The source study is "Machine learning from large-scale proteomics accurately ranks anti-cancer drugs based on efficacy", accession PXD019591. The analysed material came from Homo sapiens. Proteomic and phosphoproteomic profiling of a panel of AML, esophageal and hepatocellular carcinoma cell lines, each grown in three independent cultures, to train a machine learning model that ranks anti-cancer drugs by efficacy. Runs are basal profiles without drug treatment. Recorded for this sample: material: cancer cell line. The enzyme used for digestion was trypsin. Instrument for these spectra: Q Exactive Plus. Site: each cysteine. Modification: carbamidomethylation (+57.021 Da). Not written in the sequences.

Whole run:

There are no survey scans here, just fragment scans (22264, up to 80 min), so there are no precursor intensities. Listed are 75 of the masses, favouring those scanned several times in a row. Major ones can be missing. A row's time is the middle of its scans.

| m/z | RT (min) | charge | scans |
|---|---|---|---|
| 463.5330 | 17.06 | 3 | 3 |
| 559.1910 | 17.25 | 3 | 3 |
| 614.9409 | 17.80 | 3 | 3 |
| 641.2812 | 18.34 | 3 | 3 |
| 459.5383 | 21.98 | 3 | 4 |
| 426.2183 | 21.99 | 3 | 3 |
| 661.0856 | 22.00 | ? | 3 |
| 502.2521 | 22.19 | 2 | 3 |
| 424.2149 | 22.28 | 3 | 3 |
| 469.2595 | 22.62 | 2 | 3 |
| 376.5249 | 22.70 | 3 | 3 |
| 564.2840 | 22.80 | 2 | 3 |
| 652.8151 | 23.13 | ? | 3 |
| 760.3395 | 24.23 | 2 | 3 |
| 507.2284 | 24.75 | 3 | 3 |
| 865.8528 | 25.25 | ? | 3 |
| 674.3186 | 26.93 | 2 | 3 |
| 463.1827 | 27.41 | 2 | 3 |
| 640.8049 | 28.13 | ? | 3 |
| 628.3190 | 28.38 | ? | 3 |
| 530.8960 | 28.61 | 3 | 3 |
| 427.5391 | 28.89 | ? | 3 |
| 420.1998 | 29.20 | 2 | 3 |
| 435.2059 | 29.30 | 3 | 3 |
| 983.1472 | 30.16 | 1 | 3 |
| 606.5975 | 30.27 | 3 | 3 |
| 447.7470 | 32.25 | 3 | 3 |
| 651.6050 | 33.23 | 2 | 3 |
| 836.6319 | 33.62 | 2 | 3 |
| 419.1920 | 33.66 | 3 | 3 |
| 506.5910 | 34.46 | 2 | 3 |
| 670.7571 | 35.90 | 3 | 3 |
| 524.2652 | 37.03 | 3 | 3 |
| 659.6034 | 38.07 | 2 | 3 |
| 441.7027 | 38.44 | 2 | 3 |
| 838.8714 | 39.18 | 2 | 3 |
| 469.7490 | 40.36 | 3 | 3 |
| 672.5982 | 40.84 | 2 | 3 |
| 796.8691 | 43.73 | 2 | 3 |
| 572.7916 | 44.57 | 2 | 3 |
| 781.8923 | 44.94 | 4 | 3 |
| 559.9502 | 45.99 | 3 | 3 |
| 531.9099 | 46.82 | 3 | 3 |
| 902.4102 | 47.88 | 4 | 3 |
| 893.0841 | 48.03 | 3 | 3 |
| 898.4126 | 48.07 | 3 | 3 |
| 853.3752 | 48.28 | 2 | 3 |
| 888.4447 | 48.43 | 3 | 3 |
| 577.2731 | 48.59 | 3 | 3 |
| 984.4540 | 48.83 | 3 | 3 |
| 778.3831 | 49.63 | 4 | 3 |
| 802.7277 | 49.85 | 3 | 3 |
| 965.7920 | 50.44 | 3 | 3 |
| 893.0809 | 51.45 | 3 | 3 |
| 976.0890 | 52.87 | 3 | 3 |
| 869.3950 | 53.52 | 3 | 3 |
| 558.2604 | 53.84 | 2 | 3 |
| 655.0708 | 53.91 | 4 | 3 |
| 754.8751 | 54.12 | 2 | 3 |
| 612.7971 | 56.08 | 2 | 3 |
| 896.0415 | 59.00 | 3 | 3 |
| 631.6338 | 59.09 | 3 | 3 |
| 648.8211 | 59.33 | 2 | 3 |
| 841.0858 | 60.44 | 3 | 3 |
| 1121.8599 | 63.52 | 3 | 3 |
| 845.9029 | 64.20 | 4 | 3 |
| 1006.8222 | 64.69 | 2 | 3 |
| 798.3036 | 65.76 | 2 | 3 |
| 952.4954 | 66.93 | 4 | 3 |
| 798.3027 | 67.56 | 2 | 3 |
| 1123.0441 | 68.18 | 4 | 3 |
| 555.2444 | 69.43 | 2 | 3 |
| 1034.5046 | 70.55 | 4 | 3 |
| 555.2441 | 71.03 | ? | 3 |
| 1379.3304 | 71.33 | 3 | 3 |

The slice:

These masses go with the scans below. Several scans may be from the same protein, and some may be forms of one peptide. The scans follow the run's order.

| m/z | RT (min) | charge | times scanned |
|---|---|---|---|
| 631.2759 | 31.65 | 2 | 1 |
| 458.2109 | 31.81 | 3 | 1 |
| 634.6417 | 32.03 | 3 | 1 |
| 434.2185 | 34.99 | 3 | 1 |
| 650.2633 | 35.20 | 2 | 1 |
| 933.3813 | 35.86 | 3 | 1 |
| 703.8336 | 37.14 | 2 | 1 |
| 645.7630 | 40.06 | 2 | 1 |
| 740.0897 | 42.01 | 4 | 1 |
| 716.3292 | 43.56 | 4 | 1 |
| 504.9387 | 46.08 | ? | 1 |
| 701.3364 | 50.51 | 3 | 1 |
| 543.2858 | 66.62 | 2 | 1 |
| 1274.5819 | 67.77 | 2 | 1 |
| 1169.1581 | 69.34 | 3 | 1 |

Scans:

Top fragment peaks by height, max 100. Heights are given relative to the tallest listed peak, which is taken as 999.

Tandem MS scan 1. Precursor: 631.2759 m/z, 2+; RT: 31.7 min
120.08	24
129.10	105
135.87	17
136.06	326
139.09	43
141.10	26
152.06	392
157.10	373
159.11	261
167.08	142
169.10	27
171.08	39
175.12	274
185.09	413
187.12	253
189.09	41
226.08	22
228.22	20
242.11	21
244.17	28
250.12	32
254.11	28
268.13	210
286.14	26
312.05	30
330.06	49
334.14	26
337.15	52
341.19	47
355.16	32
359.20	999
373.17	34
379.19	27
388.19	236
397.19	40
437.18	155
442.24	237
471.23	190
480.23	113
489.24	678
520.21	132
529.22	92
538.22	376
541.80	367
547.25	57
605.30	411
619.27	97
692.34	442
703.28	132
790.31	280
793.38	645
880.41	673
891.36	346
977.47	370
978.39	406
Potential peptides: {"VSPSTSYT(+79.97)PSR": "highly likely, 95%"}
From: Mini-chromosome maintenance complex-binding protein (MCMBP, Q9BTE3)
Peaks accounted for:
157.10,int SP-CO
159.11,a2
167.08,int SP-H2O
169.10,b2-H2O
171.08,int ST-H2O
175.12,y1
185.09,int SP
189.09,int ST
268.13,int PST-H2O
286.14,int PST
341.19,y3-H2O
359.20,y3
373.17,int SPST
397.19,y7-H3PO4^2
437.18,y7-H2O^2
442.24,y4-H3PO4
489.24,y9-H3PO4^2
529.22,y9-H2O^2
538.22,y9^2
605.30,y5-H3PO4
692.34,y6-H3PO4
703.28,y5
790.31,y6
793.38,y7-H3PO4
880.41,y8-H3PO4
891.36,y7
977.47,y9-H3PO4
978.39,y8

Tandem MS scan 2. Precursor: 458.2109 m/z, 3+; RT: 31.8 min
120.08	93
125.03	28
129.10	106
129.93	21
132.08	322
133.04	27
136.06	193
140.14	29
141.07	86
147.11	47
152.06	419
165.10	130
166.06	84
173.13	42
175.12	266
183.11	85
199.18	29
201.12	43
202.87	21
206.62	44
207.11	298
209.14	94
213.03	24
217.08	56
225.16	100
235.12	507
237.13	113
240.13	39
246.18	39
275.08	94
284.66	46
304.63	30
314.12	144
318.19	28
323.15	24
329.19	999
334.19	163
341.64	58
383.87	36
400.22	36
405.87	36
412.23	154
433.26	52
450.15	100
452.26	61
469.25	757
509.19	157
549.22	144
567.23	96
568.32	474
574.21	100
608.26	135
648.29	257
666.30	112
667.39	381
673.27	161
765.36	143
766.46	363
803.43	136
Potential peptides: {"NCPHVVVGT(+79.97)PGR": "almost certain, 99%"}
From: ATP-dependent RNA helicase DDX39A (DDX39A, O00148)
Peaks accounted for:
133.04,immonium C(cam)
165.10,y3^2
175.12,y1
206.62,y4-H3PO4^2
209.14,int HV-CO
235.12,int PH
237.13,int HV
275.08,b2
284.66,y6-H3PO4^2
304.63,b5^2
329.19,y3
334.19,int PHV
412.23,y4-H3PO4
433.26,int PHVV
452.26,y9-H3PO4^2
469.25,y5-H3PO4
509.19,b4
567.23,y5
568.32,y6-H3PO4
608.26,b5
648.29,y6-H2O
666.30,y6
667.39,y7-H3PO4
765.36,y7
766.46,y8-H3PO4

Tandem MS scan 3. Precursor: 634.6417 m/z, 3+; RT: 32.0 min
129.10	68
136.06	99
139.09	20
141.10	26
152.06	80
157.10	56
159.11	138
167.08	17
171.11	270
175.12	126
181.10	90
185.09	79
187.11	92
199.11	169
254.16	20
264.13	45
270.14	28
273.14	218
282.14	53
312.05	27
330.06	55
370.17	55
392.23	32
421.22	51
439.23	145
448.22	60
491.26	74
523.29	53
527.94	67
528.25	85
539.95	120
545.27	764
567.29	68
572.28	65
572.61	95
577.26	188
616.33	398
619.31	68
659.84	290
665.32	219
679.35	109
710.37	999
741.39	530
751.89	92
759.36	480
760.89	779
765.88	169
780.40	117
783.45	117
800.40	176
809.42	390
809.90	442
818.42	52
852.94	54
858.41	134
Potential peptides: {"VSPTTSPRPAS(+79.97)PVPGSER": "almost certain, 99%"}
From: GAS2-like protein 1 (GAS2L1, Q99501)
Peaks accounted for:
157.10,int SP-CO
159.11,a2
167.08,int SP-H2O
171.11,int PT-CO
175.12,y1
181.10,int PT-H2O
185.09,int SP
187.11,b2
199.11,int PT
254.16,int PR
264.13,y5-H2O^2
273.14,y5^2
448.22,y4
545.27,y5
572.61,y16^3
616.33,y12-H3PO4^2
659.84,y13-H3PO4^2
665.32,y12^2
710.37,y14-H3PO4^2
741.39,y7
759.36,y14^2
760.89,y15-H3PO4^2
809.42,b8-NH3
852.94,y17-H3PO4^2
858.41,y16^2

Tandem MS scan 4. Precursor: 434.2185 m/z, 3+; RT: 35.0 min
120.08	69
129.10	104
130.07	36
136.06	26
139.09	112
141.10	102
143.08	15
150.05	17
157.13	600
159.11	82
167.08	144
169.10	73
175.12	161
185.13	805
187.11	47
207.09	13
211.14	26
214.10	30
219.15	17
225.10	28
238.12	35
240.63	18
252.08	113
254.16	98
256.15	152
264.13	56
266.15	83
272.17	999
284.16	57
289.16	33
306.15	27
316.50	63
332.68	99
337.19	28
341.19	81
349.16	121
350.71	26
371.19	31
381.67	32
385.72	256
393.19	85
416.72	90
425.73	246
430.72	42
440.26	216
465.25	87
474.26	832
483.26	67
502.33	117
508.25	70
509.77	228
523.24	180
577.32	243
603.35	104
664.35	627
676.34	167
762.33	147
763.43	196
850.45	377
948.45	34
Potential peptides: {"LAAPSVSHVS(+79.97)PR": "almost certain, 99%"}
From: ATR-interacting protein (ATRIP, Q8WXE1)
Peaks accounted for:
141.10,int AP-CO
143.08,int AA
157.13,a2
169.10,int AP
175.12,y1
185.13,b2
187.11,int SV
207.09,int SH-H2O
225.10,int SH
254.16,y2-H2O
266.15,int PSV-H2O
272.17,y2
284.16,int PSV
289.16,y5-H3PO4^2
332.68,y6-H3PO4^2
341.19,y3-H3PO4
349.16,y9^3
371.19,int PSVS
381.67,y6^2
425.73,y8-H3PO4^2
440.26,y4-H3PO4
474.26,y9-H3PO4^2
508.25,int PSVSH
509.77,y10-H3PO4^2
523.24,y9^2
577.32,y5-H3PO4
664.35,y6-H3PO4
762.33,y6
763.43,y7-H3PO4
850.45,y8-H3PO4

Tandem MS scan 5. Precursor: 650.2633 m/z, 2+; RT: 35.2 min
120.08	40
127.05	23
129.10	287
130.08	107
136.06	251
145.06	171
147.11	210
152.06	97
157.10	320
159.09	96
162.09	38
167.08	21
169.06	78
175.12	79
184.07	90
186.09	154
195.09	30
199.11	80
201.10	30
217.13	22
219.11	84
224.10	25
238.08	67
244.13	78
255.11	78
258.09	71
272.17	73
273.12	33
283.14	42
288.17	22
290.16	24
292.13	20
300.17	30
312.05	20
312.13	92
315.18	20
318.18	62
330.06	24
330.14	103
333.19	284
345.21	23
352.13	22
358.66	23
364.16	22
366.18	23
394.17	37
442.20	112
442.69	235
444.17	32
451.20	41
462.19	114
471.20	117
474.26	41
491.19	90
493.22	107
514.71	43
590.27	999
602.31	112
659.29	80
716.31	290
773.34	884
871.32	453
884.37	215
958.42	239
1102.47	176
Potential peptides: {"VGSGQGGS(+79.97)PCWK": "almost certain, 99%"}
From: Histone-lysine N-methyltransferase 2B (KMT2B, Q9UMN6)
Peaks accounted for:
127.05,int GS-H2O
129.10,a2
130.08,y1-NH3
145.06,int GS
147.11,y1
157.10,b2
159.09,immonium W
186.09,int GQ
244.13,b3
255.11,int SGQ-H2O
258.09,int PC
273.12,int SGQ
283.14,b4-H2O
315.18,y2-H2O
330.14,int GSGQ
333.19,y2
358.66,y6-H3PO4^2
444.17,int PCW
451.20,y8-H3PO4^2
491.19,y8-H2O^2
493.22,y3
590.27,y4
659.29,y5-H3PO4
716.31,y6-H3PO4
773.34,y7-H3PO4
871.32,y7
958.42,y9-H3PO4
1102.47,y11-H3PO4

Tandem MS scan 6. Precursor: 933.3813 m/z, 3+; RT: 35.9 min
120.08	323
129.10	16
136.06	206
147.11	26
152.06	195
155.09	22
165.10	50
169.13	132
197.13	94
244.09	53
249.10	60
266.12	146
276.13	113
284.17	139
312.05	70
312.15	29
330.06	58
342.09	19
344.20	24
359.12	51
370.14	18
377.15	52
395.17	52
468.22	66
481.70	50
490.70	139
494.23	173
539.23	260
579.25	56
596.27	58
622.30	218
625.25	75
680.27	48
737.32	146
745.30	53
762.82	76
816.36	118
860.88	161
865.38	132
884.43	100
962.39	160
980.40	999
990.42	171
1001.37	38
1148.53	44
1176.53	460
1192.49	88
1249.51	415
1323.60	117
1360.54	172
Potential peptides: {"HQEVQDQDPVFQGSDSSGYQS(+79.97)DHK": "almost certain, 98%"}
From: DNA-directed RNA polymerase I subunit RPA43 (POLR1F, Q3B726)
Peaks accounted for:
120.08,immonium F
129.10,y1-H2O
147.11,y1
169.13,int PV-CO
197.13,int PV
244.09,int QD
249.10,b2-NH3
266.12,b2
276.13,int FQ
284.17,y2
312.15,int DPV
344.20,int PVF
359.12,int DQD
377.15,b3-H2O
395.17,b3
468.22,y4-H3PO4
481.70,b8-H2O^2
490.70,b8^2
494.23,b4
539.23,b9^2
596.27,y5-H3PO4
622.30,b5
625.25,y12-H3PO4^2
737.32,b6
762.82,y14-H3PO4^2
816.36,y7-H3PO4
860.88,y16-H3PO4^2
865.38,b7
962.39,b8-H2O
980.40,b8
990.42,y9-H3PO4
1001.37,y8
1148.53,a10
1176.53,b10
1192.49,y11-H3PO4
1249.51,y12-H3PO4
1323.60,b11

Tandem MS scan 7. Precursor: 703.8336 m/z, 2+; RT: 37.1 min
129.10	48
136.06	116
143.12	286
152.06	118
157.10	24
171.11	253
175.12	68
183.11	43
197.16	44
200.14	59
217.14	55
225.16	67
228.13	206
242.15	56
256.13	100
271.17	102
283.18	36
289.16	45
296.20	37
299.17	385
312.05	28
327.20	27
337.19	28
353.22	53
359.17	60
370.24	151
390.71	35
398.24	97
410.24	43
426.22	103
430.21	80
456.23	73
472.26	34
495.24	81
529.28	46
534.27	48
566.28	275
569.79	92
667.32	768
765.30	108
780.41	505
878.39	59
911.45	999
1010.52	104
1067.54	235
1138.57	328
Potential peptides: {"AVAGVMITAS(+79.97)HNR": "almost certain, 99%"}
From: Glucose 1,6-bisphosphate synthase (PGM2L1, Q6PCE3)
Peaks accounted for:
129.10,int GV-CO
143.12,a2
157.10,int GV
171.11,b2
175.12,y1
228.13,int VAG
242.15,b3
271.17,a4
289.16,y2
299.17,b4
327.20,int VAGV
359.17,int AGVM
370.24,a5
390.71,y7-H3PO4^2
398.24,b5
426.22,y3
456.23,y8-H3PO4^2
495.24,y4-H3PO4
529.28,b6
534.27,y10-H3PO4^2
566.28,y5-H3PO4
569.79,y11-H3PO4^2
667.32,y6-H3PO4
765.30,y6
780.41,y7-H3PO4
878.39,y7
911.45,y8-H3PO4
1010.52,y9-H3PO4
1067.54,y10-H3PO4
1138.57,y11-H3PO4

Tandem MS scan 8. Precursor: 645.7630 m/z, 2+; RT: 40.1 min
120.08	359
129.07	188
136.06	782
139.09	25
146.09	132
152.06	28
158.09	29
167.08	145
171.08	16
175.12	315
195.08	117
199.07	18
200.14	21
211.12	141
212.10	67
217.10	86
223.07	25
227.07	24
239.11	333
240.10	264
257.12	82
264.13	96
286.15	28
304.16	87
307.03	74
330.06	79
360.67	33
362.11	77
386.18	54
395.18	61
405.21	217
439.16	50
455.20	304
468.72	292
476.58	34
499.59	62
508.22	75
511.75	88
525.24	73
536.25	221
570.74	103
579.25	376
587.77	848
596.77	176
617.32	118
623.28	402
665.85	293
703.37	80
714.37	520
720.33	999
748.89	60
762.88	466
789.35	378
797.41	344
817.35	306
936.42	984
Potential peptides: {"QQFS(+79.97)PSMTER": "almost certain, 99%"}
From: E3 ubiquitin-protein ligase DTX3L (DTX3L, Q8TDB6)
Peaks accounted for:
120.08,immonium F
158.09,y1-NH3
175.12,y1
239.11,b2-H2O
240.10,b2-NH3
257.12,b2
286.15,y2-H2O
304.16,y2
360.67,y6^2
386.18,b3-H2O
395.18,y7-H3PO4^2
405.21,y3
468.72,y8-H3PO4^2
536.25,y4
596.77,p-H3PO4^2
623.28,y5
720.33,y6
789.35,y7-H3PO4
936.42,y8-H3PO4

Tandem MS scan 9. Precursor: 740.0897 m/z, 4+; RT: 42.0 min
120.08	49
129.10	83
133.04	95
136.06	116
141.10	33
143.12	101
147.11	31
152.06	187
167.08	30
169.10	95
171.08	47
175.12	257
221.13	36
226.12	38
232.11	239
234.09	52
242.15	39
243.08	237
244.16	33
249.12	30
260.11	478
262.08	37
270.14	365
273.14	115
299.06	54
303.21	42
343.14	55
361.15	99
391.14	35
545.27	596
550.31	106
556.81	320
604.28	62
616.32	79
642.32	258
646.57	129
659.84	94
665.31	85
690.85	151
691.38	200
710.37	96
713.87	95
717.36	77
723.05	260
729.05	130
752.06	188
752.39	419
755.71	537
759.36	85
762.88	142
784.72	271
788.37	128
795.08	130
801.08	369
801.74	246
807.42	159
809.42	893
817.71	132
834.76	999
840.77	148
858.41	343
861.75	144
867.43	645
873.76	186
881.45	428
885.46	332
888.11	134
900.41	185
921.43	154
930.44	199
Compared with scan 3, this peptide measures about 1055.43 Da heavier. Shared peaks include that scan's y1, y5, y5^2, y12^2, y14^2 and y16^2.
Potential peptides: {"VCTFS(+79.97)PQRVSPTTSPRPAS(+79.97)PVPGSER": "about even, 60%", "VCTFSPQRVS(+79.97)PTTSPRPAS(+79.97)PVPGSER": "less likely, 30%"}
Too few site-determining ions to place the modification firmly.
From: GAS2-like protein 1 (GAS2L1, Q99501)
Peaks accounted for, taking the likeliest candidate:
120.08,immonium F
133.04,immonium C(cam)
175.12,y1
232.11,a2
260.11,b2
273.14,y5^2
343.14,b3-H2O
361.15,b3
545.27,y5
616.32,y12-H3PO4^2
659.84,y13-H3PO4^2
665.31,y12^2
710.37,y14-H3PO4^2
759.36,y14^2
809.42,y16-H3PO4^2
858.41,y16^2
881.45,y9-H3PO4

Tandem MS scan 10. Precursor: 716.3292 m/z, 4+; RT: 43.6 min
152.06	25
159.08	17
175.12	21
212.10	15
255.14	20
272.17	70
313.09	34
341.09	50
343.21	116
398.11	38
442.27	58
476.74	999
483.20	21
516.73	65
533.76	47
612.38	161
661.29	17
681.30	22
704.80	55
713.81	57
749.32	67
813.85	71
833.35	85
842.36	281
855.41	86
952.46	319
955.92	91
Potential peptides: {"TGSGGPGNHPHGPDASAEGLNPY(+79.97)GLVAPR": "highly likely, 90%"}
From: Fermitin family homolog 3 (FERMT3, Q86UX7)
Peaks accounted for:
159.08,b2
175.12,y1
212.10,int NP
255.14,y2-NH3
272.17,y2
313.09,int PY(+79.97)-CO
341.09,int PY(+79.97)
343.21,y3
398.11,int PY(+79.97)G
442.27,y4
476.74,y8^2
533.76,y9^2
612.38,y6
661.29,b15-H2O^2
681.30,int PY(+79.97)GLVA
704.80,b16-H2O^2
713.81,b16^2
749.32,b17^2
813.85,b18^2
833.35,b19-H2O^2
842.36,b19^2
855.41,y7
952.46,y8
955.92,b21^2

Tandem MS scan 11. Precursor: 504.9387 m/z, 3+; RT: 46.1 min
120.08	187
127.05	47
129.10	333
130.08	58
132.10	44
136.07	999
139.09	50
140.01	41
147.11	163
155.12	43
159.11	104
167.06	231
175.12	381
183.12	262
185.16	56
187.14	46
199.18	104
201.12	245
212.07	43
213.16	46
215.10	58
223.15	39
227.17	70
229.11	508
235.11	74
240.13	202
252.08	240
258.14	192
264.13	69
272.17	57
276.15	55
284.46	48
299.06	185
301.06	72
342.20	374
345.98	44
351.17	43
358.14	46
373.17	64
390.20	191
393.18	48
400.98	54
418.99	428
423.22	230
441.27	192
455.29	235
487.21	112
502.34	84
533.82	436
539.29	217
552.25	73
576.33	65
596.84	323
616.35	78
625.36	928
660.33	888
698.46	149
Potential peptides: {"LDILVNNAGVNNEK": "almost certain, 99%"}
From: 15-hydroxyprostaglandin dehydrogenase [NAD(+)] (HPGD, P15428)
Peaks accounted for:
129.10,y1-H2O
130.08,y1-NH3
147.11,y1
201.12,a2
258.14,y2-H2O
276.15,y2
342.20,b3
358.14,int NNE
373.17,y3-NH3
390.20,y3
441.27,int DILV
455.29,b4
487.21,y4-NH3
660.33,y6

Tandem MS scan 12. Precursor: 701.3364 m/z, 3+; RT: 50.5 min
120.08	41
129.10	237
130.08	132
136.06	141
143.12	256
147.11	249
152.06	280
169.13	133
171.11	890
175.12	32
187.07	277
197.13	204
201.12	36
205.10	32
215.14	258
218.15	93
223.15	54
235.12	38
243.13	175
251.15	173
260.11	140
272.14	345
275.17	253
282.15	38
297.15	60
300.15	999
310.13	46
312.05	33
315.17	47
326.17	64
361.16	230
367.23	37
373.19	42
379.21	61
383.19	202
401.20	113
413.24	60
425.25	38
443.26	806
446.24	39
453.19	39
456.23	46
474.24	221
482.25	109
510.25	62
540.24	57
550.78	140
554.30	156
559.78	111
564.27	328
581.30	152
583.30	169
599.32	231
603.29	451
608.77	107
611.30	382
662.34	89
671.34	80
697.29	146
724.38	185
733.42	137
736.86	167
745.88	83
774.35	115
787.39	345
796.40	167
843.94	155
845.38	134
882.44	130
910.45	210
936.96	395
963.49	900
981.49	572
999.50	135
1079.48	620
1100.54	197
Potential peptides: {"LGELTMQLHPVADSS(+79.97)PAGAK": "about even, 55%", "LGELTMQLHPVADS(+79.97)SPAGAK": "about even, 45%"}
Too few site-determining ions to place the modification firmly.
From: BPTF-associated chromatin complex component 1 (BACC1, Q8IXM2)
Peaks accounted for, taking the likeliest candidate:
129.10,y1-H2O
130.08,y1-NH3
143.12,a2
147.11,y1
171.11,b2
201.12,y2-NH3
218.15,y2
275.17,y3
282.15,b3-H2O
297.15,int PAGA
300.15,b3
361.16,int TMQ
373.19,int MQL
379.21,int QLH
383.19,int PVAD
401.20,int GELT
413.24,b4
443.26,y5
474.24,int LTMQ
510.25,int MQLH
540.24,y11^2
559.78,y12-H3PO4^2
599.32,y7-H3PO4
608.77,y12^2
697.29,y7
745.88,y15-H3PO4^2
796.40,y16-H3PO4^2
845.38,y16^2
981.49,y11-H3PO4
1079.48,y11

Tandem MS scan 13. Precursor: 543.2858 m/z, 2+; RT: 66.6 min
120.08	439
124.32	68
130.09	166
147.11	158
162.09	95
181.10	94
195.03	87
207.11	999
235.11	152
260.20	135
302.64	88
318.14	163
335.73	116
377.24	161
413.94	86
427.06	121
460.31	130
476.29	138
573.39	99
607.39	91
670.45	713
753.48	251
Potential peptides: {"SFT(+79.97)PLSILK": "almost certain, 99%"}
From: Cysteine/serine-rich nuclear protein 1 (CSRNP1, Q96S65)
Peaks accounted for:
120.08,immonium F
130.09,y1-NH3
147.11,y1
207.11,a2
235.11,b2
260.20,y2
318.14,b3-H3PO4
335.73,y6^2
377.24,y7-H3PO4^2
573.39,y5
670.45,y6
753.48,y7-H3PO4

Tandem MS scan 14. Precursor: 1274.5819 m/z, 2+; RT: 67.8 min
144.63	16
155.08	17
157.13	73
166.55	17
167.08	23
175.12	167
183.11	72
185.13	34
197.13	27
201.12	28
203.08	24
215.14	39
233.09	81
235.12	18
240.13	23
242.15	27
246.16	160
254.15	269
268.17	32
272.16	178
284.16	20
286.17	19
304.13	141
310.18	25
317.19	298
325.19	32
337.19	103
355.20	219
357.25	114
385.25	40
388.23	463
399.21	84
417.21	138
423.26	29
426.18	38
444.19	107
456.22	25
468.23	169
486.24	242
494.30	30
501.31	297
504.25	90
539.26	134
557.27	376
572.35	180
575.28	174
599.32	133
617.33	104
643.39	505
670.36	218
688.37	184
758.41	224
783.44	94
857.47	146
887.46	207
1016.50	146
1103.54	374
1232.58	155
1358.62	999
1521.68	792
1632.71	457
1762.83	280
Potential peptides: {"LSAITMALQYGS(+79.97)ESEEDAALAAAR": "almost certain, 99%"}
From: Protein polybromo-1 (PBRM1, Q86U86)
Peaks accounted for:
157.13,int AI-CO
175.12,y1
183.11,b2-H2O
185.13,int AI
197.13,int IT-H2O
201.12,b2
203.08,int MA
215.14,int IT
233.09,int TM
242.15,int LQ
246.16,y2
254.15,b3-H2O
268.17,int AIT-H2O
272.16,b3
286.17,int AIT
304.13,int TMA
317.19,y3
357.25,a4
385.25,b4
388.23,y4
417.21,int AITM
501.31,y5
572.35,y6
599.32,b6-H2O
617.33,b6
643.39,y7
670.36,b7-H2O
688.37,b7
758.41,y8
783.44,b8-H2O
887.46,y9
1016.50,y10
1103.54,y11
1232.58,y12
1358.62,y14-H3PO4
1521.68,y15-H3PO4
1762.83,y17-H3PO4

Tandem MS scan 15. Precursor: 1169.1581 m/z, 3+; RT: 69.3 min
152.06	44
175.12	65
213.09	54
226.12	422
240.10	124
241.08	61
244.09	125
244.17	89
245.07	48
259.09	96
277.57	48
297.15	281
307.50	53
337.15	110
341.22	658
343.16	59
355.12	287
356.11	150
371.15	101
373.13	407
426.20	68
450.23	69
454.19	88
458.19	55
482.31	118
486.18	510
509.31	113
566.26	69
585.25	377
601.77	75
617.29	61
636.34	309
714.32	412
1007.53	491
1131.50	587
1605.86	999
Potential peptides: {"(+42.01)-AEQDVENDLLDYDEEEEPQAPQEST(+79.97)PAPPK": "about even, 55%", "(+42.01)-AEQDVENDLLDYDEEEEPQAPQES(+79.97)TPAPPK": "less likely, 35%"}
Too few site-determining ions to place the modification firmly.
From: ATP-dependent RNA helicase DDX39A (DDX39A, O00148)
Peaks accounted for, taking the likeliest candidate:
226.12,int PQ
241.08,int EE-H2O
244.09,int QD
244.17,y2
259.09,int EE
297.15,int PQA
337.15,y6-NH3^2
341.22,y3
343.16,a3
355.12,int EQD-H2O
371.15,b3
373.13,int EQD
426.20,int EPQA
458.19,a4
486.18,b4
509.31,y5
566.26,y10^2
585.25,b5
601.77,y11^2
714.32,y13^2
1131.50,y10

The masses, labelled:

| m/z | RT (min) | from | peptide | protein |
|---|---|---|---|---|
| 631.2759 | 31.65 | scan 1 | VSPSTSYT(+79.97)PSR | MCMBP |
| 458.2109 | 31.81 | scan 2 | NCPHVVVGT(+79.97)PGR | DDX39A |
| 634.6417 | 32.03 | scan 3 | VSPTTSPRPAS(+79.97)PVPGSER | GAS2L1 |
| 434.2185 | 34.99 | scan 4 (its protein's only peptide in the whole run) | LAAPSVSHVS(+79.97)PR | ATRIP (rests on one peptide) |
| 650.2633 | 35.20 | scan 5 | VGSGQGGS(+79.97)PCWK | KMT2B |
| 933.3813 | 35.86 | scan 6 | HQEVQDQDPVFQGSDSSGYQS(+79.97)DHK | POLR1F |
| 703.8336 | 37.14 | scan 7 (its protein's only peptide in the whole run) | AVAGVMITAS(+79.97)HNR | PGM2L1 (rests on one peptide) |
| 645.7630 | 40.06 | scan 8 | QQFS(+79.97)PSMTER | DTX3L |
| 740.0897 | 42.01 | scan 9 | VCTFS(+79.97)PQRVSPTTSPRPAS(+79.97)PVPGSER (site uncertain) | GAS2L1 |
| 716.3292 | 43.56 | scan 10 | TGSGGPGNHPHGPDASAEGLNPY(+79.97)GLVAPR | FERMT3 |
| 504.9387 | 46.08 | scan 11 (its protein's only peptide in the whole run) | LDILVNNAGVNNEK | HPGD (rests on one peptide) |
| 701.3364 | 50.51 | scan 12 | LGELTMQLHPVADSS(+79.97)PAGAK (site uncertain) | BACC1 |
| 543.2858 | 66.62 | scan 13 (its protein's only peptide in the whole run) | SFT(+79.97)PLSILK | CSRNP1 (rests on one peptide) |
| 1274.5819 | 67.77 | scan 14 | LSAITMALQYGS(+79.97)ESEEDAALAAAR | PBRM1 |
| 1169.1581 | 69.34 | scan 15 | (+42.01)-AEQDVENDLLDYDEEEEPQAPQEST(+79.97)PAPPK (site uncertain) | DDX39A |

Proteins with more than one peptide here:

- Scans 2 and 15: 2 peptides of ATP-dependent RNA helicase DDX39A (DDX39A, O00148). These scans cover residues 2-31 and 163-174 of its 427 residues.
- Scans 3 and 9: 2 peptides of GAS2-like protein 1 (GAS2L1, Q99501). These scans cover residues 288-313 of its 681 residues.